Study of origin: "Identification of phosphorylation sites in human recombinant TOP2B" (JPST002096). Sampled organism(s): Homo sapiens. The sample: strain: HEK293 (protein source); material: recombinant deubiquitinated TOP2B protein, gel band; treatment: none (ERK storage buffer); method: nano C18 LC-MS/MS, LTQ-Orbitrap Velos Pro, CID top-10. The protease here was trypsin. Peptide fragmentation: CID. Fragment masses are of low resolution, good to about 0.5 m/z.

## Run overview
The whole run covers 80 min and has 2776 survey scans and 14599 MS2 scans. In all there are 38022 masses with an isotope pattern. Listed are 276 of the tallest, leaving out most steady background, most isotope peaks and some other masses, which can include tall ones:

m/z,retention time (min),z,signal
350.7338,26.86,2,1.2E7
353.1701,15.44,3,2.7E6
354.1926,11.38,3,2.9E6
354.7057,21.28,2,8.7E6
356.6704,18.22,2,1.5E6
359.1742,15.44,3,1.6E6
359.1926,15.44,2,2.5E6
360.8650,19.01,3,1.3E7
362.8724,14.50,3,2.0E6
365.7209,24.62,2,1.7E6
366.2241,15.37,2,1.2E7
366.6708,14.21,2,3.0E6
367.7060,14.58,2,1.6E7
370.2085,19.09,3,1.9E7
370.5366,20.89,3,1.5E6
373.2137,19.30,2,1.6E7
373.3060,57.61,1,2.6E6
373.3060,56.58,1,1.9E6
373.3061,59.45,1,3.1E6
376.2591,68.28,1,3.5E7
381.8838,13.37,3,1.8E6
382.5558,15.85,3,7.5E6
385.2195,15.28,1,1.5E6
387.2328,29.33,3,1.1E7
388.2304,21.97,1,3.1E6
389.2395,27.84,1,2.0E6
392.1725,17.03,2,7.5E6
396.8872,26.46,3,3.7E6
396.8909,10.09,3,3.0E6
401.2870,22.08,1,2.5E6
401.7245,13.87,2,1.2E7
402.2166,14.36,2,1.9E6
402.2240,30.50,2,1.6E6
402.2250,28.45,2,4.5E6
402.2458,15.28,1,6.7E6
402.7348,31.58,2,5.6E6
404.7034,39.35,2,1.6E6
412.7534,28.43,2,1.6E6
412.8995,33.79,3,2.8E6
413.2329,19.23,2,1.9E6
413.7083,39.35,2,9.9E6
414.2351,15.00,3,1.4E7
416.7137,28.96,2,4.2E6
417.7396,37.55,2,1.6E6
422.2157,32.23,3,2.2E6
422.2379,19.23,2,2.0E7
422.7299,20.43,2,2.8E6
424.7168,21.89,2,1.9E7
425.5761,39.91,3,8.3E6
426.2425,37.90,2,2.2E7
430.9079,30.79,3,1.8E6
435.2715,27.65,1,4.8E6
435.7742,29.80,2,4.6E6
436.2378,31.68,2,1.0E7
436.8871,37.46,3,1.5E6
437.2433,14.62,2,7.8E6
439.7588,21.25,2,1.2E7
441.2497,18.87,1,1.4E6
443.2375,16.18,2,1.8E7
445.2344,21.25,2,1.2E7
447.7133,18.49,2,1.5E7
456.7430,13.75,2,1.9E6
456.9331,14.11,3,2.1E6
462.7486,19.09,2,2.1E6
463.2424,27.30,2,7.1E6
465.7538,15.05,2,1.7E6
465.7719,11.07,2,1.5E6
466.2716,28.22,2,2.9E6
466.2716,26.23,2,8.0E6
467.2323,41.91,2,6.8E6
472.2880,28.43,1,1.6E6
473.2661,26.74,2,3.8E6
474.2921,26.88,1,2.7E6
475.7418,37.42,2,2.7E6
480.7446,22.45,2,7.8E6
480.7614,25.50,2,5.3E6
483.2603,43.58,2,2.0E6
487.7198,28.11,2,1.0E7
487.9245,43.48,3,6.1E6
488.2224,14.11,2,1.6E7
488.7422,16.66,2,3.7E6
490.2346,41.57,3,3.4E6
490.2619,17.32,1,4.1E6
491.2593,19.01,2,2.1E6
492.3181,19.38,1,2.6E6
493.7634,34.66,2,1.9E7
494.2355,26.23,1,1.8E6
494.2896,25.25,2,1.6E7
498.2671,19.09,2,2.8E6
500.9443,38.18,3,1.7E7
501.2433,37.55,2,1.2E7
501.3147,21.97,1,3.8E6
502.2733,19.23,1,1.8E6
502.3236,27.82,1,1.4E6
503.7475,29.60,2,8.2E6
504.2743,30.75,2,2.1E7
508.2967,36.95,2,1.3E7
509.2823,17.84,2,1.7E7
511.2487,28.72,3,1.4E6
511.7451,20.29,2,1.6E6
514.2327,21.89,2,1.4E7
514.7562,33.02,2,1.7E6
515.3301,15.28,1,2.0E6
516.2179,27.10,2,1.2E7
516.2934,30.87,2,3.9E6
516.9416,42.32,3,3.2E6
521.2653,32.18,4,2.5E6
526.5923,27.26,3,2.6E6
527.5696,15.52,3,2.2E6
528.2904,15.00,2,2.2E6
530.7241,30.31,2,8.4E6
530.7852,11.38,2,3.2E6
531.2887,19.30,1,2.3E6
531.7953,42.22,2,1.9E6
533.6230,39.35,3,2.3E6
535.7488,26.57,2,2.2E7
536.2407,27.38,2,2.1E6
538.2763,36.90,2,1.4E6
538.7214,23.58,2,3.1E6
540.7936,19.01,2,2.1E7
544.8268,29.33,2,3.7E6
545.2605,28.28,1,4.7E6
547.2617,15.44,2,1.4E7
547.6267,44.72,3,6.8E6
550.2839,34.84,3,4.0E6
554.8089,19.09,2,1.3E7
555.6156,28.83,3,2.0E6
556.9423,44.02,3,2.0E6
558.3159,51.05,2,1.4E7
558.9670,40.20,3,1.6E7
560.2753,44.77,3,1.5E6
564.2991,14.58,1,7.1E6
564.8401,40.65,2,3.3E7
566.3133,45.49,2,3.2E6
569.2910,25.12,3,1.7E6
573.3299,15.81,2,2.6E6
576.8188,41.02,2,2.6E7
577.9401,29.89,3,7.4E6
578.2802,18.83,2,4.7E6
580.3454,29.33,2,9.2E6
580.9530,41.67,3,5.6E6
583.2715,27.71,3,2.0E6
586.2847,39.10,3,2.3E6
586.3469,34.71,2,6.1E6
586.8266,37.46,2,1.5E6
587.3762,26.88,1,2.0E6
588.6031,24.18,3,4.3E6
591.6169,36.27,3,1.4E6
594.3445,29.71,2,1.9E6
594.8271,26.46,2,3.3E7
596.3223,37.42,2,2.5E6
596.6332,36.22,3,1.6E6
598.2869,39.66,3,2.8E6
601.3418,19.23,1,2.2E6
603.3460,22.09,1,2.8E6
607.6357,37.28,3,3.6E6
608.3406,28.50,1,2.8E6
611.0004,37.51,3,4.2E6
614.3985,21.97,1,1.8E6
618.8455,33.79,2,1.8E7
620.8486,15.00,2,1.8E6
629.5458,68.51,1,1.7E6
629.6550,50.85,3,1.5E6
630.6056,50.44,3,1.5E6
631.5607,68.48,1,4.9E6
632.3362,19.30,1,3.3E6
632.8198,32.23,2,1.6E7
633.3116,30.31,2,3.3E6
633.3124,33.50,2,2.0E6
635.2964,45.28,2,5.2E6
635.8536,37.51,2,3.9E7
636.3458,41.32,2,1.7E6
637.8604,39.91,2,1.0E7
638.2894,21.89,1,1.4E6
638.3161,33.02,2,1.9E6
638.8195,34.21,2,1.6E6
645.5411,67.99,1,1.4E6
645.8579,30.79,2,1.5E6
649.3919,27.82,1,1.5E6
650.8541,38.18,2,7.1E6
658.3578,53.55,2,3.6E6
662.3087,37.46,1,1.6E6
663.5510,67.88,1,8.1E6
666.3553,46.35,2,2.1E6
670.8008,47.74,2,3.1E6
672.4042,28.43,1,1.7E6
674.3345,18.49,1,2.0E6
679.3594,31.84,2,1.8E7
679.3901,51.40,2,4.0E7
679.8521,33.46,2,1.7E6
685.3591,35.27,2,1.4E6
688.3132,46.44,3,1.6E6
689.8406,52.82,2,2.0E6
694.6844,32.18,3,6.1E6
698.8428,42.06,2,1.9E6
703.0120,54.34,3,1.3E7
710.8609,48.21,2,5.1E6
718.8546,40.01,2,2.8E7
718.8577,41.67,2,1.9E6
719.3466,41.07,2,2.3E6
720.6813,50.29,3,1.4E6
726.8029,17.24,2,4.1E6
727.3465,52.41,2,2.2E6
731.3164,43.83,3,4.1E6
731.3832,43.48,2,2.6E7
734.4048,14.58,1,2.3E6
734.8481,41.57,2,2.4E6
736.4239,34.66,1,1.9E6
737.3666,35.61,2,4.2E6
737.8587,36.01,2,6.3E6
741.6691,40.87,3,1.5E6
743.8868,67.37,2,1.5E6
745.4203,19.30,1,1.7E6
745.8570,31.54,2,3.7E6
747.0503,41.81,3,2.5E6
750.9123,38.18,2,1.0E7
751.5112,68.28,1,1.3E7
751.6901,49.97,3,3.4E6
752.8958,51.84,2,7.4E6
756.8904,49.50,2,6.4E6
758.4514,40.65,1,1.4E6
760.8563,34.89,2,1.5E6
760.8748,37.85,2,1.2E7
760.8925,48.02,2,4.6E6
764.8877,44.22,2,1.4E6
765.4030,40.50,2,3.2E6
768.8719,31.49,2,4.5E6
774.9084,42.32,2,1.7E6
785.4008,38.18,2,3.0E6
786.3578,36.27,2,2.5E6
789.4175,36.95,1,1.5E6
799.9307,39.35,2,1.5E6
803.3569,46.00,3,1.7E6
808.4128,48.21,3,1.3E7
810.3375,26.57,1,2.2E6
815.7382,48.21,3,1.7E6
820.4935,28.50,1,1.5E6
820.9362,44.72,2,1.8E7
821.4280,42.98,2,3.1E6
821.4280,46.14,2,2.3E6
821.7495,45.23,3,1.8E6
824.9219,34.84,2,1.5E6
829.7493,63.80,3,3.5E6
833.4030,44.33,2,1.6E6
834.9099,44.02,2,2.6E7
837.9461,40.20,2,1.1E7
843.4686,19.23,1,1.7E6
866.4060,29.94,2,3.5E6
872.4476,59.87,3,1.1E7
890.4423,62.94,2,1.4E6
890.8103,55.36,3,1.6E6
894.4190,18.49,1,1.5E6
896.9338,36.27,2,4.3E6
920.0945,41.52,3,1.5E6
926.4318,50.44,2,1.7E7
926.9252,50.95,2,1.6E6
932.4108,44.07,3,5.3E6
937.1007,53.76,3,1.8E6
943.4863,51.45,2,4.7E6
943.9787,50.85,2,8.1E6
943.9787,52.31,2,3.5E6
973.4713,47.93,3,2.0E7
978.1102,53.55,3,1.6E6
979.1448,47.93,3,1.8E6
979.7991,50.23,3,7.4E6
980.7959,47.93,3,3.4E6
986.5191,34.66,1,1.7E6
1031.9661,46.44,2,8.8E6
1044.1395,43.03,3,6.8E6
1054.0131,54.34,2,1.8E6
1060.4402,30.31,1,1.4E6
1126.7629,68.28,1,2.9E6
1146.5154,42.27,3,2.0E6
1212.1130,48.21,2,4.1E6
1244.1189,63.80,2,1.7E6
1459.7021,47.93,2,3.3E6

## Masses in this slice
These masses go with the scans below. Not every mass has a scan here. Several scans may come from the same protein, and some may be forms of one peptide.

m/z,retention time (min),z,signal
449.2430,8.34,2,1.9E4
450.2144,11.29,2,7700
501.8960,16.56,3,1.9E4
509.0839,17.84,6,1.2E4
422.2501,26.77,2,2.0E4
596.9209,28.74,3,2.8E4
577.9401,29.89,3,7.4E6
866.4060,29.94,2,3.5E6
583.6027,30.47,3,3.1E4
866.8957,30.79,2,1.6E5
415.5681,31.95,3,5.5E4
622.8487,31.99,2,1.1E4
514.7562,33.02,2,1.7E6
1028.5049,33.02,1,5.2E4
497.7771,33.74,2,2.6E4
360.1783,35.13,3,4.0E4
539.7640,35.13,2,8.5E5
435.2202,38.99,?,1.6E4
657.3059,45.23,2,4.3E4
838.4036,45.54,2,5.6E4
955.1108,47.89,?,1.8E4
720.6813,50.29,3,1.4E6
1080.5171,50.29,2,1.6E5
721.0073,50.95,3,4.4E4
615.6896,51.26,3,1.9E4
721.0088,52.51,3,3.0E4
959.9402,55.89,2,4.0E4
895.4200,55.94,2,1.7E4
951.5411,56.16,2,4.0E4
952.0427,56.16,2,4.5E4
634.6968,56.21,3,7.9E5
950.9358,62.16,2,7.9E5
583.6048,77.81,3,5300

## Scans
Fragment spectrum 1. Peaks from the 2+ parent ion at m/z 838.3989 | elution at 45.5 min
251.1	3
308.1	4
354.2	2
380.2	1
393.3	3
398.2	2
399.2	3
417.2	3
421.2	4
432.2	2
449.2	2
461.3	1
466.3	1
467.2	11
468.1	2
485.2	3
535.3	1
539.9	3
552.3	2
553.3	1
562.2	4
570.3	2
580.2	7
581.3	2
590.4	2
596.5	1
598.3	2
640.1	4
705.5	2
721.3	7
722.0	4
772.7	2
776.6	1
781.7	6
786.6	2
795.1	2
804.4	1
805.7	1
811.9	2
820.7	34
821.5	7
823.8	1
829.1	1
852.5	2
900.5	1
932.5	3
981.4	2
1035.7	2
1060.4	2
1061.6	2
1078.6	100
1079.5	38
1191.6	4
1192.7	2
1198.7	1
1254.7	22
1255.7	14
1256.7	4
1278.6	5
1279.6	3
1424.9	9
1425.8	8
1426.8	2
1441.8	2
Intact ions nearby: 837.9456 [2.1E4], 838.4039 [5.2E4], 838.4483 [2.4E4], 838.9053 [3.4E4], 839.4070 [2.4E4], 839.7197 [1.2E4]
Labelled peaks: 590.4 -> y4 | 705.5 -> y5 +D | 1078.6 -> y8 +PEF | 539.9 -> y8²⁺ | 1191.6 -> y9 +I | 1278.6 -> y10 +S | 640.1 -> y10²⁺ | 721.3 -> y11²⁺ +Y | 485.2 -> b4 | 598.3 -> b5 +I | 1060.4 -> y8-H2O | 1424.9 -> y11-NH3 | 467.2 -> b4-H2O | 580.2 -> b5-H2O | 468.1 -> b4-H2O M+1 | 581.3 -> b5-H2O M+1 | 1061.6 -> y8-H2O M+1 | 1079.5 -> y8 M+1 | 1192.7 -> y9 M+1 | 1279.6 -> y10 M+1 | 1425.8 -> y11-NH3 M+1
Ranking:
* SFYSIPEFDEWKK: 99%
Protein: DNA topoisomerase 2-beta (TOP2B, Q02880)

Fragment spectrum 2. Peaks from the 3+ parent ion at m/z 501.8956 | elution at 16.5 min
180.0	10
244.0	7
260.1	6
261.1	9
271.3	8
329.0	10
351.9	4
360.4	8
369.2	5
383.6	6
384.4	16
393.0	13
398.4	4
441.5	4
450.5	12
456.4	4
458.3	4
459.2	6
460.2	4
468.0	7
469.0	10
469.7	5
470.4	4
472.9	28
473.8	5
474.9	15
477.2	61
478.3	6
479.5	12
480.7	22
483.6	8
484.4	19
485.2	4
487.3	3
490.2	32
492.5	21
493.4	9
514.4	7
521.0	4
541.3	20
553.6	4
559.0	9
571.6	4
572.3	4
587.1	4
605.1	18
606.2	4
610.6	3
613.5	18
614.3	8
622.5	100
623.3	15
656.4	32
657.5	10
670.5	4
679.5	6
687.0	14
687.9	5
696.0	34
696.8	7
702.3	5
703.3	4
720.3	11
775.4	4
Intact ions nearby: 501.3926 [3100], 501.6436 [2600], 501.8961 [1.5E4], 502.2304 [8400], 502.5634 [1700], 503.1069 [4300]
Labelled peaks: 260.1 -> y2 +IK | 484.4 -> y4 +SH | 541.3 -> y5 +G | 656.4 -> y6 +D | 329.0 -> y6²⁺ | 393.0 -> y7²⁺ +Q | 450.5 -> y8²⁺ +D | 514.4 -> y9²⁺ +Q | 622.5 -> y11²⁺ +TD | 696.0 -> y12²⁺ +M(+15.99) | 261.1 -> b2 +IM(+15.99) | 477.2 -> b4 +TD | 605.1 -> b5 +Q | 720.3 -> b6 +D | 679.5 -> b12²⁺ | 459.2 -> b4-H2O | 702.3 -> b6-H2O | 478.3 -> b4 M+1 | 485.2 -> y4 M+1 | 606.2 -> b5 M+1 | 657.5 -> y6 M+1
Ranking:
* IM(+15.99)TDQDQDGSHIK: 99%
Protein: DNA topoisomerase 2-beta (TOP2B, Q02880) (or a close relative)

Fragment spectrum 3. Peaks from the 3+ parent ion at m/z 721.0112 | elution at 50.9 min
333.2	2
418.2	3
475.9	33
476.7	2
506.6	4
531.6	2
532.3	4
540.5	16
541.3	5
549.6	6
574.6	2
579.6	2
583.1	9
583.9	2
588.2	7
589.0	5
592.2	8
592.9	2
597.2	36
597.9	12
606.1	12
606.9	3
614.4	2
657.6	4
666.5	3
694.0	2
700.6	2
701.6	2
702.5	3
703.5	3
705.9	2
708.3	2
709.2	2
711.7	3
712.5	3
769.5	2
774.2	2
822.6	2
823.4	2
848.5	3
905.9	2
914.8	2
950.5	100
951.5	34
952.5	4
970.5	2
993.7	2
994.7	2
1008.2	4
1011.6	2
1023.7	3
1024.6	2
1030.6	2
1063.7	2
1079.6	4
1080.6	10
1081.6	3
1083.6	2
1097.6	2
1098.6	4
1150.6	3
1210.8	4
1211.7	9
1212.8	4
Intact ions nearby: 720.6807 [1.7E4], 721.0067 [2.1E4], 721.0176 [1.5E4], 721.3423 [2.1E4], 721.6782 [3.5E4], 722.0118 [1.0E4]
Labelled peaks: 950.5 -> y7 | 475.9 -> y7²⁺ | 1063.7 -> y8 +I | 532.3 -> y8²⁺ | 1150.6 -> y9 +S | 657.6 -> y10²⁺ +Y | 1023.7 -> y16²⁺ | 848.5 -> b7 | 1011.6 -> b8 +Y | 506.6 -> b8²⁺ | 1098.6 -> b9 +S | 1211.7 -> b10 +I | 606.1 -> b10²⁺ | 1008.2 -> b16²⁺ | 1080.6 -> b9-H2O | 951.5 -> y7 M+1 | 1212.8 -> b10 M+1
Ranking:
* N(+0.98)KQELSFYSIPEFDEWK: 55%
* NKQ(+0.98)ELSFYSIPEFDEWK: 40%
Too few site-determining ions to place the modification firmly.
Protein: DNA topoisomerase 2-beta (TOP2B, Q02880)

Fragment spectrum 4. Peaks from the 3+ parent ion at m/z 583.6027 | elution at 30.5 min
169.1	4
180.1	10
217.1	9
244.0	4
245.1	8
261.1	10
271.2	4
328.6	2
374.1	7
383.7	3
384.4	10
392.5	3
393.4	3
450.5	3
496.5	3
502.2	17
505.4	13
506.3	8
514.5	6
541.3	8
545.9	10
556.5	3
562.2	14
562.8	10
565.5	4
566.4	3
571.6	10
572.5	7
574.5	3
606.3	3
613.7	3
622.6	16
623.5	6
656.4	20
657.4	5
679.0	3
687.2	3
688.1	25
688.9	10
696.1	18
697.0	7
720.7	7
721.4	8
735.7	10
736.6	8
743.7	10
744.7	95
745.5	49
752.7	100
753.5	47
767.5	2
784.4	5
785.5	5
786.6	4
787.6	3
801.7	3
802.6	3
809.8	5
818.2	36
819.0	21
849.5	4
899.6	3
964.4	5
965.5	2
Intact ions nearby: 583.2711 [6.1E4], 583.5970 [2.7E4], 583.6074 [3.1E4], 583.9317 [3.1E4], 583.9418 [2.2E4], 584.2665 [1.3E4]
Compared with scan 2, the neutral mass is about 245.12 Da heavier. Recurring here: scan 2's b2, y5, y6 and y8²⁺. Moved by the same mass, divided by the ion's charge: scan 2's y11²⁺ to 744.7 (y13²⁺ here), y12²⁺ to 818.2 (y14²⁺ here).
Labelled peaks: 541.3 -> y5 | 656.4 -> y6 +D | 784.4 -> y7 +Q | 899.6 -> y8 +D | 450.5 -> y8²⁺ | 744.7 -> y13²⁺ | 818.2 -> y14²⁺ +M(+15.99) | 261.1 -> b2 +IM(+15.99) | 374.1 -> b3 +I | 505.4 -> b4 +M | 606.3 -> b5 +T | 721.4 -> b6 +D | 657.4 -> y6 M+1
Ranking:
* IM(+15.99)IMTDQ(+0.98)DQDGSHIK: 60%
* IMIM(+15.99)TDQDQDGSHIK isolated at M+1: 30%
Protein: DNA topoisomerase 2-beta (TOP2B, Q02880) (or a close relative)

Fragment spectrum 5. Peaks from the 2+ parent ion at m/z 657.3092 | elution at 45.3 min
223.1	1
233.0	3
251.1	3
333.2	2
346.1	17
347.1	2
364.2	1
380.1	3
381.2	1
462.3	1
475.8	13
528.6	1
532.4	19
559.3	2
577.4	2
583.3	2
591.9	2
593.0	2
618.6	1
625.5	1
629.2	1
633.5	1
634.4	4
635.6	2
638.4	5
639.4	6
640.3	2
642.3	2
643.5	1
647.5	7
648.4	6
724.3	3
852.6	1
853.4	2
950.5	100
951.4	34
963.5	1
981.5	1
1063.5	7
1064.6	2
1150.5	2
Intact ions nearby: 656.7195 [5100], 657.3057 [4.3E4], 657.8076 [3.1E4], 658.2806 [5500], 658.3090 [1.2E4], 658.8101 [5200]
Labelled peaks: 333.2 -> y2 +WK | 724.3 -> y5 +FDE | 950.5 -> y7 +PE | 475.8 -> y7²⁺ | 1063.5 -> y8 +I | 532.4 -> y8²⁺ | 251.1 -> b2 +YS | 233.0 -> b2-H2O | 346.1 -> b3-H2O | 951.4 -> y7 M+1 | 1064.6 -> y8 M+1
Ranking:
* YSIPEFDEWK: 99%
Protein: DNA topoisomerase 2-beta (TOP2B, Q02880)

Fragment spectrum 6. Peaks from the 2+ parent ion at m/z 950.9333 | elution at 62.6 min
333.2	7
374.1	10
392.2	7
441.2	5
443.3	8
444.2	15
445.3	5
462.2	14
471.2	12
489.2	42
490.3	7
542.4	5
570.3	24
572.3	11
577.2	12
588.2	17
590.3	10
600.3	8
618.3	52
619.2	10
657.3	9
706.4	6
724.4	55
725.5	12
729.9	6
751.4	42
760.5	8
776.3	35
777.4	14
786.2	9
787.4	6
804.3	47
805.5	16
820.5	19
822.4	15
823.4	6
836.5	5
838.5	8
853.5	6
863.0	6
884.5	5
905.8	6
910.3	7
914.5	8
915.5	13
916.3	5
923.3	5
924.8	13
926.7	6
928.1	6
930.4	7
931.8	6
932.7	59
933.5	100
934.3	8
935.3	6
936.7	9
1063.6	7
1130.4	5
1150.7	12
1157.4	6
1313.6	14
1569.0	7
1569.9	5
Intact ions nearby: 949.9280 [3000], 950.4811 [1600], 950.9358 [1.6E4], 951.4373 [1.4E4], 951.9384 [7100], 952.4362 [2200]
Relative to scan 5, this peptide measures about 587.25 Da heavier. The peaks in common include scan 5's y2, y5 and y8. Moved by the same mass: that scan's b2 to 838.5 (b7 here).
Labelled peaks: 333.2 -> y2 +WK | 462.2 -> y3 +E | 577.2 -> y4 +D | 724.4 -> y5 +F | 853.5 -> y6 +E | 1063.6 -> y8 +IP | 1150.7 -> y9 +S | 1313.6 -> y10 +Y | 657.3 -> y10²⁺ | 441.2 -> b4 | 588.2 -> b5 +F | 751.4 -> b6 +Y | 838.5 -> b7 +S | 444.2 -> y3-H2O | 706.4 -> y5-H2O | 836.5 -> y6-NH3 | 570.3 -> b5-H2O | 820.5 -> b7-H2O | 933.5 -> b8-H2O | 725.5 -> y5 M+1 | 934.3 -> b8-H2O M+1
Ranking:
* (-17.03)-QELSFYSIPEFDEWK: 99%
Protein: DNA topoisomerase 2-beta (TOP2B, Q02880)

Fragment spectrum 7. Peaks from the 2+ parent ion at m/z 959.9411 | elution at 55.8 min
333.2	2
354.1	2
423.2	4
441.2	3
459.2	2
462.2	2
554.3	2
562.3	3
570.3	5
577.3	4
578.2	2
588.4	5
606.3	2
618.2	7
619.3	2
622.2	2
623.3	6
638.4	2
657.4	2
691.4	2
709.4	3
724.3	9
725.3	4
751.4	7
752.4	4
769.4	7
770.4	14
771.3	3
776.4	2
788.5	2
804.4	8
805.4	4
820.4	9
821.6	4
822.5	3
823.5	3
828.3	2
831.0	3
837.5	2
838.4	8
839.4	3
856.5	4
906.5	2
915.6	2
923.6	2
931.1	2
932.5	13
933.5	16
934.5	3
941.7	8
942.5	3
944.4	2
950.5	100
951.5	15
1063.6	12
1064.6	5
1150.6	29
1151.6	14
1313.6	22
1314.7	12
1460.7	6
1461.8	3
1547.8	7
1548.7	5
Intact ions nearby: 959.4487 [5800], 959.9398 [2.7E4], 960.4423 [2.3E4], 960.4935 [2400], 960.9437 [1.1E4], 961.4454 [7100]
Compared with scan 6, the neutral mass is about 18.02 Da heavier. Shared peaks include that scan's y2, y3, y4, y5, y8, y9, y10 and y10²⁺. Moved by the same mass: that scan's b4 to 459.2, b5 to 606.3, b6 to 769.4, b7 to 856.5.
Labelled peaks: 333.2 -> y2 +WK | 462.2 -> y3 +E | 577.3 -> y4 +D | 724.3 -> y5 +F | 950.5 -> y7 +PE | 1063.6 -> y8 +I | 1150.6 -> y9 +S | 1313.6 -> y10 +Y | 657.4 -> y10²⁺ | 1460.7 -> y11 +F | 1547.8 -> y12 +S | 831.0 -> y13²⁺ +L | 459.2 -> b4 | 606.3 -> b5 +F | 769.4 -> b6 +Y | 856.5 -> b7 +S | 932.5 -> y7-H2O | 933.5 -> y7-NH3 | 354.1 -> b3-H2O | 441.2 -> b4-H2O | 588.4 -> b5-H2O | 751.4 -> b6-H2O | 838.4 -> b7-H2O | 725.3 -> y5 M+1 | 934.5 -> y7-NH3 M+1 | 1064.6 -> y8 M+1 | 1151.6 -> y9 M+1 | 1314.7 -> y10 M+1 | 1461.8 -> y11 M+1 | 1548.7 -> y12 M+1
Ranking:
* Q(+0.98)ELSFYSIPEFDEWK: 99%
Protein: DNA topoisomerase 2-beta (TOP2B, Q02880)

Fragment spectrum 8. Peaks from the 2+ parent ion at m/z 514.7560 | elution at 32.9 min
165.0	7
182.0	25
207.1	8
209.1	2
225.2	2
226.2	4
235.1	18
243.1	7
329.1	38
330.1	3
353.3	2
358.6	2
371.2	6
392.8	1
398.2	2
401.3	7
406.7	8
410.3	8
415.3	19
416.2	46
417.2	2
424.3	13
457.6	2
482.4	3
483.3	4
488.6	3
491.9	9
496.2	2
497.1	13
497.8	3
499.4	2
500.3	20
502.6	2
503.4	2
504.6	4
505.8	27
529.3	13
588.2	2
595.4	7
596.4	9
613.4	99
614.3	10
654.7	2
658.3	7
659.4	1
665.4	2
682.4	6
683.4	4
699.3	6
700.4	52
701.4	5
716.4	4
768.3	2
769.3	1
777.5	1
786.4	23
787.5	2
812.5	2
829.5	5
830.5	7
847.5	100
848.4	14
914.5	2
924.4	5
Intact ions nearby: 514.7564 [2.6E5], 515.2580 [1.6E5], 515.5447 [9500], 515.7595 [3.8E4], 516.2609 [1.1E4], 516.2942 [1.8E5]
Labelled peaks: 182.0 -> y1 +Y | 329.1 -> y2 +F | 416.2 -> y3 +S | 529.3 -> y4 +L | 658.3 -> y5 +E | 786.4 -> y6 +Q | 914.5 -> y7 +K | 243.1 -> b2 +NK | 371.2 -> b3 +Q | 500.3 -> b4 +E | 613.4 -> b5 +L | 700.4 -> b6 +S | 847.5 -> b7 +F | 424.3 -> b7²⁺ | 165.0 -> y1-NH3 | 768.3 -> y6-H2O | 225.2 -> b2-H2O | 226.2 -> b2-NH3 | 482.4 -> b4-H2O | 595.4 -> b5-H2O | 596.4 -> b5-NH3 | 682.4 -> b6-H2O | 829.5 -> b7-H2O | 415.3 -> b7-H2O²⁺ | 505.8 -> parent-H2O²⁺ | 417.2 -> y3 M+1 | 614.3 -> b5 M+1 | 659.4 -> y5 M+1 | 701.4 -> b6 M+1 | 787.5 -> y6 M+1 | 848.4 -> b7 M+1
Ranking:
* NKQELSFY: 99%
Protein: DNA topoisomerase 2-beta (TOP2B, Q02880)

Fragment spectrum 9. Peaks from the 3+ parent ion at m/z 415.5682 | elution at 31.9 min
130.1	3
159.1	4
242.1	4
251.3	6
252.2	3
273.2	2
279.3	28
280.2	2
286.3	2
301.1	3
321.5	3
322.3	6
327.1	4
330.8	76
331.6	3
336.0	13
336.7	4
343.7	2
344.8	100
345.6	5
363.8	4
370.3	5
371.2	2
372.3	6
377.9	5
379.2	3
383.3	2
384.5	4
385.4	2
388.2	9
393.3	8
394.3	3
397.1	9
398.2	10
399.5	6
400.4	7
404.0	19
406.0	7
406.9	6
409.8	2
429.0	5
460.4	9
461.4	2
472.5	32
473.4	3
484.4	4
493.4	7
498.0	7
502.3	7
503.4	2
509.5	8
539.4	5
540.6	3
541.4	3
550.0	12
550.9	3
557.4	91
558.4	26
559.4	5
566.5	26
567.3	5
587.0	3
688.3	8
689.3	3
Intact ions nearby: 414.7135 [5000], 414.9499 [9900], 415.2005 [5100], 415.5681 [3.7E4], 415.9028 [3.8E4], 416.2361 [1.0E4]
Labelled peaks: 460.4 -> y4 | 557.4 -> y5 +P | 279.3 -> y5²⁺ | 566.5 -> y9²⁺ | 388.2 -> b3 +IHH | 502.3 -> b4 +N | 688.3 -> b5 +W | 344.8 -> b5²⁺ | 550.0 -> b9²⁺ | 159.1 -> W immonium | 461.4 -> y4 M+1 | 503.4 -> b4 M+1 | 558.4 -> y5 M+1 | 689.3 -> b5 M+1
Ranking:
* IHHNWPSLLK: 99%
Protein: DNA topoisomerase 2-beta (TOP2B, Q02880)

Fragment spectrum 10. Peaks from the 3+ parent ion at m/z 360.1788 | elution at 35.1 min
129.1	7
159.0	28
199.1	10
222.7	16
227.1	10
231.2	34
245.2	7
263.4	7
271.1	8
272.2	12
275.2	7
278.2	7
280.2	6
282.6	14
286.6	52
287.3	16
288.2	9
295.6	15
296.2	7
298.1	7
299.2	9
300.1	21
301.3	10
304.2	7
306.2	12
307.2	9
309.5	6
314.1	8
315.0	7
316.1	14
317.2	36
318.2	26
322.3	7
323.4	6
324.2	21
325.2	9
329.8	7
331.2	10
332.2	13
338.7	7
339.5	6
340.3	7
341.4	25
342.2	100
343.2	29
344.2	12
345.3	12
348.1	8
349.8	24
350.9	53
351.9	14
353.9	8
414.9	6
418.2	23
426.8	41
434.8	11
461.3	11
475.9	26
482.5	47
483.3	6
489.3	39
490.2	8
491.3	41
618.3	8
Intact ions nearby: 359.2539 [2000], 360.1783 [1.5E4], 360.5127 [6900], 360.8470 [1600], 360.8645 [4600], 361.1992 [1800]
Labelled peaks: 275.2 -> y2 +KK | 461.3 -> y3 +W | 231.2 -> y3²⁺ | 295.6 -> y4²⁺ +E | 426.8 -> y6²⁺ +FD | 491.3 -> y7²⁺ +E | 227.1 -> b2 +PE | 489.3 -> b4 +FD | 245.2 -> b4²⁺ | 618.3 -> b5 +E | 199.1 -> a2 | 159.0 -> W immonium | 490.2 -> b4 M+1
Ranking:
* PEFDEWKK: 95%
Protein: DNA topoisomerase 2-beta (TOP2B, Q02880)

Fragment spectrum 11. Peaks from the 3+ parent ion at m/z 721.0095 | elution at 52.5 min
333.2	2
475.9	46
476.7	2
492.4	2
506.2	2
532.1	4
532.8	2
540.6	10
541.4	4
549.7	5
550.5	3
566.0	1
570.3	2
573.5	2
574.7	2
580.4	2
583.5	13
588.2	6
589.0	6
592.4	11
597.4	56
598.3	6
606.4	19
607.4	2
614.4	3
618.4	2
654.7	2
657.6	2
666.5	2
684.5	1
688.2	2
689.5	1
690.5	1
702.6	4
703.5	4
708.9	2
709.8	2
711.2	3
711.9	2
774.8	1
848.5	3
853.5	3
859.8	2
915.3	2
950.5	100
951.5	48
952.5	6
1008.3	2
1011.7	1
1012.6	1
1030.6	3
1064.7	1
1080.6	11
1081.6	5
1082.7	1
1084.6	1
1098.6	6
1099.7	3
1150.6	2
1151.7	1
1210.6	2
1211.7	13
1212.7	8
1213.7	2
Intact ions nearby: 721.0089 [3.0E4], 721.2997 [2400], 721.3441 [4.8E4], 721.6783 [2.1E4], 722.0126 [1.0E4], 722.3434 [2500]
Against scan 7, this peptide measures about 242.14 Da heavier. The peaks in common include scan 7's y7, y9 and y10²⁺. Shifted by that mass: that scan's b5 to 848.5 (b7 here), b7 to 1098.6 (b9 here).
Labelled peaks: 853.5 -> y6 | 950.5 -> y7 +P | 475.9 -> y7²⁺ | 1150.6 -> y9 +SI | 657.6 -> y10²⁺ +Y | 614.4 -> b5 | 848.5 -> b7 +SF | 1098.6 -> b9 +YS | 1211.7 -> b10 +I | 606.4 -> b10²⁺ | 1080.6 -> b9-H2O | 597.4 -> b10-H2O²⁺ or b5-NH3 | 951.5 -> y7 M+1 | 1099.7 -> b9 M+1 | 1151.7 -> y9 M+1 | 1212.7 -> b10 M+1
Ranking:
* NKQ(+0.98)ELSFYSIPEFDEWK: 50%
* N(+0.98)KQELSFYSIPEFDEWK: 45%
Too few site-determining ions to place the modification firmly.
Protein: DNA topoisomerase 2-beta (TOP2B, Q02880)

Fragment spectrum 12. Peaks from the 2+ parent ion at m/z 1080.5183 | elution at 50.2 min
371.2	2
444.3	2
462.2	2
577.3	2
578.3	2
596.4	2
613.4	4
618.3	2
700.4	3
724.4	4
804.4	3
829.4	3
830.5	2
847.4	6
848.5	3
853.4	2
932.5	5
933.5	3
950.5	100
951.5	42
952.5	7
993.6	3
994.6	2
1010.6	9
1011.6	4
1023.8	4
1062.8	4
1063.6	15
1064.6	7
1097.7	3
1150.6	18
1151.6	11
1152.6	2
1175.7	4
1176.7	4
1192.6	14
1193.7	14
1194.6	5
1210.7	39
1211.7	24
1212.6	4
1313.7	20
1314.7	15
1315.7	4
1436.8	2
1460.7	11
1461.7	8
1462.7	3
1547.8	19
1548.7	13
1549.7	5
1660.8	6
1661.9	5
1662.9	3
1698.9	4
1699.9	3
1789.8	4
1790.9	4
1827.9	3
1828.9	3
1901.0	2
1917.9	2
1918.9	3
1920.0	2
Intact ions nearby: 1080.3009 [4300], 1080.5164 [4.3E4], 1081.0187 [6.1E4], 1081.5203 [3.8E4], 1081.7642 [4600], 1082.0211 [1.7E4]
Against scan 5, this peptide measures about 846.42 Da heavier. Shared peaks include that scan's y5, y7 and y8. Shifted by that mass: scan 5's b2 to 1097.7 (b9 here).
Labelled peaks: 462.2 -> y3 +EWK | 577.3 -> y4 +D | 724.4 -> y5 +F | 853.4 -> y6 +E | 950.5 -> y7 +P | 1063.6 -> y8 +I | 1150.6 -> y9 +S | 1313.7 -> y10 +Y | 1460.7 -> y11 +F | 1547.8 -> y12 +S | 1660.8 -> y13 +L | 1789.8 -> y14 +E | 1917.9 -> y15 +Q | 371.2 -> b3 +NKQ | 613.4 -> b5 +EL | 700.4 -> b6 +S | 847.4 -> b7 +F | 1010.6 -> b8 +Y | 1097.7 -> b9 +S | 1210.7 -> b10 +I | 1436.8 -> b12 +PE | 1698.9 -> b14 +FD | 1827.9 -> b15 +E | 444.3 -> y3-H2O | 932.5 -> y7-H2O | 1901.0 -> y15-NH3 | 596.4 -> b5-NH3 | 829.4 -> b7-H2O | 993.6 -> b8-NH3 | 1192.6 -> b10-H2O | 848.5 -> b7 M+1 | 951.5 -> y7 M+1 | 994.6 -> b8-NH3 M+1 | 1011.6 -> b8 M+1 | 1064.6 -> y8 M+1 | 1151.6 -> y9 M+1 | 1211.7 -> b10 M+1 | 1314.7 -> y10 M+1 | 1461.7 -> y11 M+1 | 1548.7 -> y12 M+1 | 1661.9 -> y13 M+1 | 1699.9 -> b14 M+1 | 1790.9 -> y14 M+1 | 1828.9 -> b15 M+1 | 1918.9 -> y15 M+1
Ranking:
* NKQELSFYSIPEFDEWK: 99%
Protein: DNA topoisomerase 2-beta (TOP2B, Q02880)

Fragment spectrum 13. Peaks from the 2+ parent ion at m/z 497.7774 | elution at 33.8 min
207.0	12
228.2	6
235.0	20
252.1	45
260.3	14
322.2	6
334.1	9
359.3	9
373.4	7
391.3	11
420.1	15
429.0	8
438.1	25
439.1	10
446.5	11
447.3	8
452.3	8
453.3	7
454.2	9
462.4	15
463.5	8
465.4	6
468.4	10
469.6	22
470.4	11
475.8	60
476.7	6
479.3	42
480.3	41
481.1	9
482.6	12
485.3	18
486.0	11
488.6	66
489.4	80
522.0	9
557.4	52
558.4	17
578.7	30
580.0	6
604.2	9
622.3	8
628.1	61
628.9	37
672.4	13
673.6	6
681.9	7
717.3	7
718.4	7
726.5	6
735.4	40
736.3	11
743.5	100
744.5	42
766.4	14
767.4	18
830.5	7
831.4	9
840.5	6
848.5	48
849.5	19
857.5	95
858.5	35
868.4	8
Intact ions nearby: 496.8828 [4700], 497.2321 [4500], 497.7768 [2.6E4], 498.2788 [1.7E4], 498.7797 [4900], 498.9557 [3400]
Relative to scan 9, the neutral mass is about 250.14 Da lighter. Shared peaks include that scan's y5. Shifted by that mass: scan 9's b4 to 252.1 (b2 here), b5 to 438.1 (b3 here).
Labelled peaks: 260.3 -> y2 +LK | 373.4 -> y3 +L | 557.4 -> y5 +PS | 743.5 -> y6 +W | 857.5 -> y7 +N | 252.1 -> b2 +HN | 438.1 -> b3 +W | 622.3 -> b5 +PS | 735.4 -> b6 +L | 848.5 -> b7 +L | 726.5 -> y6-NH3 | 840.5 -> y7-NH3 | 235.0 -> b2-NH3 | 420.1 -> b3-H2O | 604.2 -> b5-H2O | 717.3 -> b6-H2O | 718.4 -> b6-NH3 | 830.5 -> b7-H2O | 831.4 -> b7-NH3 | 488.6 -> parent-H2O²⁺ | 558.4 -> y5 M+1 | 736.3 -> b6 M+1 | 744.5 -> y6 M+1 | 849.5 -> b7 M+1 | 858.5 -> y7 M+1
Ranking:
* HNWPSLLK: 99%
Protein: DNA topoisomerase 2-beta (TOP2B, Q02880)

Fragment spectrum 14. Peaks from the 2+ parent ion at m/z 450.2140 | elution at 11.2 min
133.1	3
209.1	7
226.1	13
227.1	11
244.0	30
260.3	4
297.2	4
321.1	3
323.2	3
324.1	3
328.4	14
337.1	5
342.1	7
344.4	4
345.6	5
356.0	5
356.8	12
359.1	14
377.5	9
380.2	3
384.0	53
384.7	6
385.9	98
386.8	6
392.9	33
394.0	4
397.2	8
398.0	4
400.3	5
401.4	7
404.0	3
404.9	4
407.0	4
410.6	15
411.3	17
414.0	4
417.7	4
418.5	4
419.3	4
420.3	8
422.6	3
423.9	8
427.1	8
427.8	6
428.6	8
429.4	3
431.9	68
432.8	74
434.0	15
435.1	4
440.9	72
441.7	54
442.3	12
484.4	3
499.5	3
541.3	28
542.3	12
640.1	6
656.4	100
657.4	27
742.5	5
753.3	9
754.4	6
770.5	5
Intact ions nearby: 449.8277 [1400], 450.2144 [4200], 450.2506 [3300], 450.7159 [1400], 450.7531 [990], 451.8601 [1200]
Compared with scan 2, the neutral mass is about 604.25 Da lighter. The peaks in common include scan 2's y2, y5, y6 and y7²⁺.
Labelled peaks: 260.3 -> y2 +IK | 397.2 -> y3 +H | 541.3 -> y5 +GS | 656.4 -> y6 +D | 392.9 -> y7²⁺ +Q | 244.0 -> b2 +DQ | 359.1 -> b3 +D | 640.1 -> b6 +GSH | 753.3 -> b7 +I | 380.2 -> y3-NH3 | 226.1 -> b2-H2O | 342.1 -> b3-NH3 | 440.9 -> parent-H2O²⁺ | 542.3 -> y5 M+1 | 657.4 -> y6 M+1
Ranking:
* DQDGSHIK: 99%
Protein: DNA topoisomerase 2-beta (TOP2B, Q02880) (or a close relative)

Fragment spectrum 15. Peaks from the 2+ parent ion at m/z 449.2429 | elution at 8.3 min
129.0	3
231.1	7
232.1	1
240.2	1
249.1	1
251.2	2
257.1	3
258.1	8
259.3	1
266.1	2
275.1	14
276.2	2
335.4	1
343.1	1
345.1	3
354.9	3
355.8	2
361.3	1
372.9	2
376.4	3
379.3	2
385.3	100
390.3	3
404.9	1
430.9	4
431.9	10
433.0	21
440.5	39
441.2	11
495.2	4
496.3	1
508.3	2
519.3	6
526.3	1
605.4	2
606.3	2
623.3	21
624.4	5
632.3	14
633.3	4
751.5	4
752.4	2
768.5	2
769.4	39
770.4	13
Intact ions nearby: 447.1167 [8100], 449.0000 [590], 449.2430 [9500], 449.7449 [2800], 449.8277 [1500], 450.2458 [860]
Labelled peaks: 275.1 -> y2 +QK | 390.3 -> y3 +N(+0.98) | 519.3 -> y4 +E | 632.3 -> y5 +I | 769.4 -> y6 +H | 385.3 -> y6²⁺ | 266.1 -> b2 +KH | 379.3 -> b3 +I | 508.3 -> b4 +E | 623.3 -> b5 +N(+0.98) | 605.4 -> b5-H2O | 440.5 -> parent-H2O²⁺ | 441.2 -> parent-NH3²⁺ | 624.4 -> b5 M+1 | 633.3 -> y5 M+1 | 770.4 -> y6 M+1
Ranking:
* KHIEN(+0.98)QK: 99%
Protein: DNA topoisomerase 2-beta (TOP2B, Q02880)

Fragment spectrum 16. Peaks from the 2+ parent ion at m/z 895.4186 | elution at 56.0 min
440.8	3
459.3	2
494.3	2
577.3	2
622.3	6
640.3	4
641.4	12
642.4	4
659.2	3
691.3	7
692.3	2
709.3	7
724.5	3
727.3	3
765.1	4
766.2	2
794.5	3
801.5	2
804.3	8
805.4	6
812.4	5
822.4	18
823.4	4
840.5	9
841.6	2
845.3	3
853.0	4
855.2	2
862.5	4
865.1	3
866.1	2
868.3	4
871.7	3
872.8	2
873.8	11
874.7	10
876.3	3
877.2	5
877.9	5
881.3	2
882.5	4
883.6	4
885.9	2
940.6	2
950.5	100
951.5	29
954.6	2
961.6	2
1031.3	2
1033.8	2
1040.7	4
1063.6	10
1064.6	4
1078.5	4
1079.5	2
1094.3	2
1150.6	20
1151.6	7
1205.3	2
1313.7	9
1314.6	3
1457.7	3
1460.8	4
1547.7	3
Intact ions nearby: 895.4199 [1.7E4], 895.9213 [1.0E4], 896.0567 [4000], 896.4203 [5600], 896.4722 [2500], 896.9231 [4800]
Relative to scan 12, the neutral mass is about 370.20 Da lighter. The peaks in common include scan 12's y4, y5, y7, y8, y9, y10, y11 and y12. Moved by the same mass: that scan's b8 to 640.3 (b5 here), b9 to 727.3 (b6 here), b10 to 840.5 (b7 here), b15 to 1457.7 (b12 here).
Labelled peaks: 577.3 -> y4 | 724.5 -> y5 +F | 950.5 -> y7 +PE | 1063.6 -> y8 +I | 1150.6 -> y9 +S | 1313.7 -> y10 +Y | 1460.8 -> y11 +F | 1547.7 -> y12 +S | 640.3 -> b5 | 727.3 -> b6 +S | 840.5 -> b7 +I | 1457.7 -> b12 | 459.3 -> b4-H2O | 622.3 -> b5-H2O | 709.3 -> b6-H2O | 822.4 -> b7-H2O | 823.4 -> b7-H2O M+1 | 841.6 -> b7 M+1 | 951.5 -> y7 M+1 | 1064.6 -> y8 M+1 | 1151.6 -> y9 M+1 | 1314.6 -> y10 M+1
Ranking:
* ELSFYSIPEFDEWK: 99%
Protein: DNA topoisomerase 2-beta (TOP2B, Q02880)

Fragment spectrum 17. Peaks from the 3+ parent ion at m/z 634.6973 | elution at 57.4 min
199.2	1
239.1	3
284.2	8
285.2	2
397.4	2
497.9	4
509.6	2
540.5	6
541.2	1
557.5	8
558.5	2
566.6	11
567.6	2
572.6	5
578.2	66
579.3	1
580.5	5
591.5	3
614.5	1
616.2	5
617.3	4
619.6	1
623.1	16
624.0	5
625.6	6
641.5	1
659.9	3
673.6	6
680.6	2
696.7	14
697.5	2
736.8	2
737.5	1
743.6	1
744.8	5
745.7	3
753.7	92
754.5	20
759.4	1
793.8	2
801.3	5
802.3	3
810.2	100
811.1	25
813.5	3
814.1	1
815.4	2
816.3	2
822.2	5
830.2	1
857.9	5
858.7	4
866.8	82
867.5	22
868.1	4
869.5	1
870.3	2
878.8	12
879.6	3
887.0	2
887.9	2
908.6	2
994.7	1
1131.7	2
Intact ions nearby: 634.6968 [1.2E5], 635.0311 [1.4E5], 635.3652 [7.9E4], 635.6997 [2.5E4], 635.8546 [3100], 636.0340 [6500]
Compared with scan 9, the neutral mass is about 657.39 Da heavier. The peaks in common include scan 9's y5 and y9²⁺. Shifted by that mass, divided by the ion's charge: that scan's b5²⁺ to 673.6 (b11²⁺ here), b9²⁺ to 878.8 (b15²⁺ here).
Labelled peaks: 557.5 -> y5 | 497.9 -> y8²⁺ +HNW | 1131.7 -> y9 +H | 566.6 -> y9²⁺ | 623.1 -> y10²⁺ +I | 696.7 -> y11²⁺ +F | 753.7 -> y12²⁺ +N | 810.2 -> y13²⁺ +I | 866.8 -> y14²⁺ +L | 578.2 -> y14³⁺ | 284.2 -> b3 +GLL | 397.4 -> b4 +I | 908.6 -> b8 | 673.6 -> b11²⁺ +HNW | 822.2 -> b14²⁺ +PSL | 878.8 -> b15²⁺ +L | 558.5 -> y5 M+1
Ranking:
* GLLINFIHHNWPSLLK: 99%
Protein: DNA topoisomerase 2-beta (TOP2B, Q02880)

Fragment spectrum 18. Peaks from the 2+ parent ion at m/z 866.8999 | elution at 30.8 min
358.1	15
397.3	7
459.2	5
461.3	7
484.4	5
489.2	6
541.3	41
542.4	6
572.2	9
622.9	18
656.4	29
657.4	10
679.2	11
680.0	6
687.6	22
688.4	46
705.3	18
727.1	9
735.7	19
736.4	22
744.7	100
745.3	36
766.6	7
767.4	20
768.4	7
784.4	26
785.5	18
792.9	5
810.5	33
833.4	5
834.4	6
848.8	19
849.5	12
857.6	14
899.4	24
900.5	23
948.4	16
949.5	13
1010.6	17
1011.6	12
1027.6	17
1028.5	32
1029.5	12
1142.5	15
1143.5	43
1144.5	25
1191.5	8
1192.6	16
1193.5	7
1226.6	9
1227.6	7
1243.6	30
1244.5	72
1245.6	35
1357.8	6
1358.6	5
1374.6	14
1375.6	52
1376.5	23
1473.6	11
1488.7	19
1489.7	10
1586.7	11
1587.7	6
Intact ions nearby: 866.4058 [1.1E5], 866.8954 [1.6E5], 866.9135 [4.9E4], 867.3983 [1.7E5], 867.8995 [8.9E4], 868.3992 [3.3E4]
Compared with scan 14, this peptide measures about 833.37 Da heavier. Recurring here: that scan's y3, y5 and y6. Moved by the same mass: scan 14's b3 to 1192.6 (b10 here), b6 to 1473.6 (b13 here), b7 to 1586.7 (b14 here).
Labelled peaks: 397.3 -> y3 +HIK | 484.4 -> y4 +S | 541.3 -> y5 +G | 656.4 -> y6 +D | 1028.5 -> y9 +QDQ(+0.98) | 1143.5 -> y10 +D | 1244.5 -> y11 +T | 622.9 -> y11²⁺ | 1375.6 -> y12 +M | 688.4 -> y12²⁺ | 1488.7 -> y13 +I | 744.7 -> y13²⁺ | 810.5 -> y14²⁺ +M | 358.1 -> b3 +IMI | 489.2 -> b4 +M | 705.3 -> b6 +TD | 833.4 -> b7 +Q | 948.4 -> b8 +D | 1192.6 -> b10 +Q(+0.98)D | 1473.6 -> b13 +GSH | 1586.7 -> b14 +I | 767.4 -> y7-H2O | 1010.6 -> y9-H2O | 1226.6 -> y11-H2O | 461.3 -> a4 | 542.4 -> y5 M+1 | 657.4 -> y6 M+1 | 949.5 -> b8 M+1 | 1011.6 -> y9-H2O M+1 | 1029.5 -> y9 M+1 | 1144.5 -> y10 M+1 | 1193.5 -> b10 M+1 | 1245.6 -> y11 M+1 | 1376.5 -> y12 M+1 | 1489.7 -> y13 M+1 | 1587.7 -> b14 M+1
Ranking:
* IMIMTDQDQ(+0.98)DGSHIK: 55%
* IMIMTDQ(+0.98)DQDGSHIK: 40%
Too few site-determining ions to place the modification firmly.
Protein: DNA topoisomerase 2-beta (TOP2B, Q02880) (or a close relative)

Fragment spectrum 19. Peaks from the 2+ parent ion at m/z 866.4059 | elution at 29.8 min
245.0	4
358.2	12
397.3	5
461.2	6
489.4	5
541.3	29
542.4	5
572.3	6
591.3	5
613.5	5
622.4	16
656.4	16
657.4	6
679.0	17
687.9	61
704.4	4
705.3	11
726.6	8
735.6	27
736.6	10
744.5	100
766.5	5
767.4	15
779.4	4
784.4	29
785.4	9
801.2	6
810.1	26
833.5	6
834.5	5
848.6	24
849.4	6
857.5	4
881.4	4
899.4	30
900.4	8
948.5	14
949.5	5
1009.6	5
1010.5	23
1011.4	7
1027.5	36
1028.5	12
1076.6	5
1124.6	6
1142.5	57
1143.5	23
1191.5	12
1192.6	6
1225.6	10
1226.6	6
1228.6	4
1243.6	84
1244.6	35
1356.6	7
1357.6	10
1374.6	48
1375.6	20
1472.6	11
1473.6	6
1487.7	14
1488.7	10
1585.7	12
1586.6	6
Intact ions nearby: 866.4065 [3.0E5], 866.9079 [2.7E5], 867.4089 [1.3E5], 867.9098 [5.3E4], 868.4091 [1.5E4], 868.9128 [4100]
Relative to scan 14, this peptide measures about 832.38 Da heavier. The peaks in common include that scan's y3, y5 and y6. Moved by the same mass: that scan's b2 to 1076.6 (b9 here), b3 to 1191.5 (b10 here), b6 to 1472.6 (b13 here), b7 to 1585.7 (b14 here).
Labelled peaks: 397.3 -> y3 +HIK | 541.3 -> y5 +GS | 656.4 -> y6 +D | 784.4 -> y7 +Q | 899.4 -> y8 +D | 1027.5 -> y9 +Q | 1142.5 -> y10 +D | 1243.6 -> y11 +T | 622.4 -> y11²⁺ | 1374.6 -> y12 +M | 687.9 -> y12²⁺ | 1487.7 -> y13 +I | 744.5 -> y13²⁺ | 810.1 -> y14²⁺ +M | 245.0 -> b2 +IM | 358.2 -> b3 +I | 489.4 -> b4 +M | 705.3 -> b6 +TD | 833.5 -> b7 +Q | 948.5 -> b8 +D | 1076.6 -> b9 +Q | 1191.5 -> b10 +D | 1472.6 -> b13 +GSH | 1585.7 -> b14 +I | 766.5 -> y7-H2O | 767.4 -> y7-NH3 | 881.4 -> y8-H2O | 1009.6 -> y9-H2O | 1010.5 -> y9-NH3 | 1124.6 -> y10-H2O | 1225.6 -> y11-H2O | 1356.6 -> y12-H2O | 1357.6 -> y12-NH3 | 679.0 -> y12-H2O²⁺ | 735.6 -> y13-H2O²⁺ | 572.3 -> b5-H2O | 461.2 -> a4 | 857.5 -> parent-H2O²⁺ | 542.4 -> y5 M+1 | 657.4 -> y6 M+1 | 785.4 -> y7 M+1 | 900.4 -> y8 M+1 | 949.5 -> b8 M+1 | 1011.4 -> y9-NH3 M+1 | 1028.5 -> y9 M+1 | 1143.5 -> y10 M+1 | 1192.6 -> b10 M+1 | 1244.6 -> y11 M+1 | 1375.6 -> y12 M+1 | 1473.6 -> b13 M+1 | 1488.7 -> y13 M+1 | 1586.6 -> b14 M+1
Ranking:
* IMIMTDQDQDGSHIK: 99%
Protein: DNA topoisomerase 2-beta (TOP2B, Q02880) (or a close relative)

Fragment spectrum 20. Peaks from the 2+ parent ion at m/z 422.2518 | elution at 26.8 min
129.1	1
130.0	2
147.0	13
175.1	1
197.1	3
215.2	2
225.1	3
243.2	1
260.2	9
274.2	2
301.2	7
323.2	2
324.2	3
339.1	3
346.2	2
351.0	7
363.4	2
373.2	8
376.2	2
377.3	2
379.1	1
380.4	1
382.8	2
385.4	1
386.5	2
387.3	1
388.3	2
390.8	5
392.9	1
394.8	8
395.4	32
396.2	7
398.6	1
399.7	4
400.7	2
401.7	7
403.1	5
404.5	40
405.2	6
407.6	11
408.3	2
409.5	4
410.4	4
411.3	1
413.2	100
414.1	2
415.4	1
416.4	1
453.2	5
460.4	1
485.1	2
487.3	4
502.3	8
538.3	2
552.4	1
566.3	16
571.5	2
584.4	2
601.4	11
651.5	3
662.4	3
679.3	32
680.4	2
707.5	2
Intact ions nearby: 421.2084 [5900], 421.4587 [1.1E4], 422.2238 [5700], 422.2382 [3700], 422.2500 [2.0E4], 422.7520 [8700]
Labelled peaks: 147.0 -> y1 +K | 260.2 -> y2 +I | 373.2 -> y3 +I | 487.3 -> y4 +N | 601.4 -> y5 +N | 301.2 -> y5²⁺ | 130.0 -> y1-NH3 | 225.1 -> b2-H2O | 339.1 -> b3-H2O | 453.2 -> b4-H2O | 566.3 -> b5-H2O | 679.3 -> b6-H2O | 215.2 -> a2 | 413.2 -> parent-H2O²⁺
Ranking:
* EINNIIK: 99%
Protein: DNA topoisomerase 2-beta (TOP2B, Q02880) (or a close relative)

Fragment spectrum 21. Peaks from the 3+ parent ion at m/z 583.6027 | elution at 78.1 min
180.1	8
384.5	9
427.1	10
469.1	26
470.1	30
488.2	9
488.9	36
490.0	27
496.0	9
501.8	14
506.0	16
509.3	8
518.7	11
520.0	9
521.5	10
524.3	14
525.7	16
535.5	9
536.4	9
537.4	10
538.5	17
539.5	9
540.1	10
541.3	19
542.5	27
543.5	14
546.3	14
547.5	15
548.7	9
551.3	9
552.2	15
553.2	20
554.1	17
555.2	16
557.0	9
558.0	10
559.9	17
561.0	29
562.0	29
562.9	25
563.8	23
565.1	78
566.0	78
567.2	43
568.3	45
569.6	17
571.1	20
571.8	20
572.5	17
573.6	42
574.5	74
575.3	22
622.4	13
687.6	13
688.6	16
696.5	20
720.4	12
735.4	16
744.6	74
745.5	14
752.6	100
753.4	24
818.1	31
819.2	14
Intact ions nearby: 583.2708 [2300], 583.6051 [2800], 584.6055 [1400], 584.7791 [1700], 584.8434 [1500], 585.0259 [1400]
Labelled peaks: 541.3 -> y5 | 571.8 -> y10²⁺ | 622.4 -> y11²⁺ +T | 752.6 -> y13²⁺ +IM(+15.99) | 818.1 -> y14²⁺ +M | 744.6 -> b13²⁺
Ranking:
* IMIM(+15.99)TDQDQDGSHIK isolated at M+1: 75%
* IMIM(+15.99)TDQ(+0.98)DQDGSHIK: 5%
* IMIM(+15.99)TDQDQ(+0.98)DGSHIK: 5%
Protein: DNA topoisomerase 2-beta (TOP2B, Q02880) (or a close relative)

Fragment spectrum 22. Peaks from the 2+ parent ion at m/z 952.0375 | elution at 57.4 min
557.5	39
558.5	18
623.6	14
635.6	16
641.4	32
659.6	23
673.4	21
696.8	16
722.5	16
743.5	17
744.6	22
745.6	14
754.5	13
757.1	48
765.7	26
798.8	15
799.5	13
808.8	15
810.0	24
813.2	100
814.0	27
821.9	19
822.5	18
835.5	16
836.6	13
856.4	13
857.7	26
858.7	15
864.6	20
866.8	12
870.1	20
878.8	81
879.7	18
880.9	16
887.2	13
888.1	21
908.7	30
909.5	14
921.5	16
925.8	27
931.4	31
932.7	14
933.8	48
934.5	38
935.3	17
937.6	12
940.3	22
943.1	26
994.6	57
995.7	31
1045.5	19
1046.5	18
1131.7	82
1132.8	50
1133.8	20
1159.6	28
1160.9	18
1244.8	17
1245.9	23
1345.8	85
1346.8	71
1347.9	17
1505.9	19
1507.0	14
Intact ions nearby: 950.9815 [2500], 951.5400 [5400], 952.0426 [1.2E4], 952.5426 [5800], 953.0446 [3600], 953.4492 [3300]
Labelled peaks: 557.5 -> y5 | 743.5 -> y6 +W | 857.7 -> y7 +N | 994.6 -> y8 +H | 1131.7 -> y9 +H | 1244.8 -> y10 +I | 1505.9 -> y12 +NF | 866.8 -> y14²⁺ +LI | 908.7 -> b8 | 1045.5 -> b9 +H | 1159.6 -> b10 +N | 1345.8 -> b11 +W | 878.8 -> b15²⁺ | 641.4 -> b6-NH3 | 754.5 -> b7-NH3 | 558.5 -> y5 M+1 | 858.7 -> y7 M+1 | 909.5 -> b8 M+1 | 995.7 -> y8 M+1 | 1132.8 -> y9 M+1 | 1346.8 -> b11 M+1 | 1507.0 -> y12 M+1
Ranking:
* GLLINFIHHNWPSLLK isolated at M+1: 65%
* GLLIN(+0.98)FIHHNWPSLLK: 15%
Protein: DNA topoisomerase 2-beta (TOP2B, Q02880), if the peptide is right

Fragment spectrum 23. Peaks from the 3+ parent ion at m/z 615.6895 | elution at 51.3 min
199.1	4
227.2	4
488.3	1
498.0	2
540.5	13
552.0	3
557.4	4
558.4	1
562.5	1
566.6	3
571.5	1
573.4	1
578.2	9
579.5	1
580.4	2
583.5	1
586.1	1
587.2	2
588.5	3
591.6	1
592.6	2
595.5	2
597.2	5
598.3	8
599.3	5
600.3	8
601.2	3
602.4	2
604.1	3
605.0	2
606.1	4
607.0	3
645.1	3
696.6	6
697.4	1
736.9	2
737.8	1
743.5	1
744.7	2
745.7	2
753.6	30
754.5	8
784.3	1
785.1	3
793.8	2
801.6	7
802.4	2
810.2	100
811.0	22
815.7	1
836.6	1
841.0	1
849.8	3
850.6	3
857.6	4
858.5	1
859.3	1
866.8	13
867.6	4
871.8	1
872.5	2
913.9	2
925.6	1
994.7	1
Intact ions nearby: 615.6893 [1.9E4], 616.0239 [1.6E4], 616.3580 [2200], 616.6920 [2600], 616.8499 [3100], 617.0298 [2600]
Against scan 17, this peptide measures about 57.02 Da lighter. Shared peaks include scan 17's y5, y9²⁺, y12²⁺, y13²⁺, y14²⁺ and y14³⁺. Moved by the same mass, divided by the ion's charge: that scan's b3 to 227.2 (b2 here), b11²⁺ to 645.1 (b10²⁺ here), b14²⁺ to 793.8 (b13²⁺ here).
Labelled peaks: 557.4 -> y5 | 566.6 -> y9²⁺ | 753.6 -> y12²⁺ +NFI | 810.2 -> y13²⁺ +I | 866.8 -> y14²⁺ +L | 578.2 -> y14³⁺ | 227.2 -> b2 +LL | 552.0 -> b9²⁺ | 645.1 -> b10²⁺ +W | 736.9 -> b12²⁺ +PS | 793.8 -> b13²⁺ +L | 540.5 -> y13³⁺ or y5-NH3 | 558.4 -> y5 M+1
Ranking:
* LLINFIHHNWPSLLK: 99%
Protein: DNA topoisomerase 2-beta (TOP2B, Q02880)

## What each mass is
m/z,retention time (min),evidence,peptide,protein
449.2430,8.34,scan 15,KHIEN(+0.98)QK,TOP2B
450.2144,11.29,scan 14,DQDGSHIK,TOP2B (or a close relative)
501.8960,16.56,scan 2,IM(+15.99)TDQDQDGSHIK,TOP2B (or a close relative)
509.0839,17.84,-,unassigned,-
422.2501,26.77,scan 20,EINNIIK,TOP2B (or a close relative)
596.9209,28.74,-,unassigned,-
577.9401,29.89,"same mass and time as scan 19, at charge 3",IMIMTDQDQDGSHIK,TOP2B (or a close relative)
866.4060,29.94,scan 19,IMIMTDQDQDGSHIK,TOP2B (or a close relative)
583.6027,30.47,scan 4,IM(+15.99)IMTDQ(+0.98)DQDGSHIK (modification uncertain),TOP2B (or a close relative)
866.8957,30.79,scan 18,IMIMTDQDQ(+0.98)DGSHIK (site uncertain),TOP2B (or a close relative)
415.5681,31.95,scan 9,IHHNWPSLLK,TOP2B
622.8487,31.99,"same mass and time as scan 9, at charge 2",IHHNWPSLLK,TOP2B
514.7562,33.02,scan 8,NKQELSFY,TOP2B
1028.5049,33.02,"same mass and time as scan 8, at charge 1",NKQELSFY,TOP2B
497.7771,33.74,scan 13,HNWPSLLK,TOP2B
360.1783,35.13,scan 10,PEFDEWKK,TOP2B
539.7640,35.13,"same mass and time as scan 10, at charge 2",PEFDEWKK,TOP2B
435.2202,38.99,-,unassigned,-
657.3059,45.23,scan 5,YSIPEFDEWK,TOP2B
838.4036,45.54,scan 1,SFYSIPEFDEWKK,TOP2B
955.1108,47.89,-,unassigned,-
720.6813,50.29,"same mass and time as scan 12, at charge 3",NKQELSFYSIPEFDEWK,TOP2B
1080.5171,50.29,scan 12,NKQELSFYSIPEFDEWK,TOP2B
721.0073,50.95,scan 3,N(+0.98)KQELSFYSIPEFDEWK (site uncertain),TOP2B
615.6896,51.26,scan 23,LLINFIHHNWPSLLK,TOP2B
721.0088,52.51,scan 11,NKQ(+0.98)ELSFYSIPEFDEWK (site uncertain),TOP2B
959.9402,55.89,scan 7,Q(+0.98)ELSFYSIPEFDEWK,TOP2B
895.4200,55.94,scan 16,ELSFYSIPEFDEWK,TOP2B
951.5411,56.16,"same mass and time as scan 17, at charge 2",GLLINFIHHNWPSLLK,TOP2B
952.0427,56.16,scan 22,GLLINFIHHNWPSLLK isolated at M+1 (uncertain),"TOP2B, if the peptide is right"
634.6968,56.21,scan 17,GLLINFIHHNWPSLLK,TOP2B
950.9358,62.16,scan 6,(-17.03)-QELSFYSIPEFDEWK,TOP2B
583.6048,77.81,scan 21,IMIM(+15.99)TDQDQDGSHIK isolated at M+1 (modification uncertain),TOP2B (or a close relative)

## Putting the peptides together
- Scans 1, 2, 3, 4, 5, 6, 7, 8, 9, 10, 11, 12, 13, 14, 15, 16, 17, 18, 19, 20, 21 and 23: 16 peptides of DNA topoisomerase 2-beta (TOP2B, Q02880). These scans cover residues 527-533, 557-587 and 604-627 of its 1626 residues. 4 of the peptides could also come from a close relative. Scan 22 may belong here too.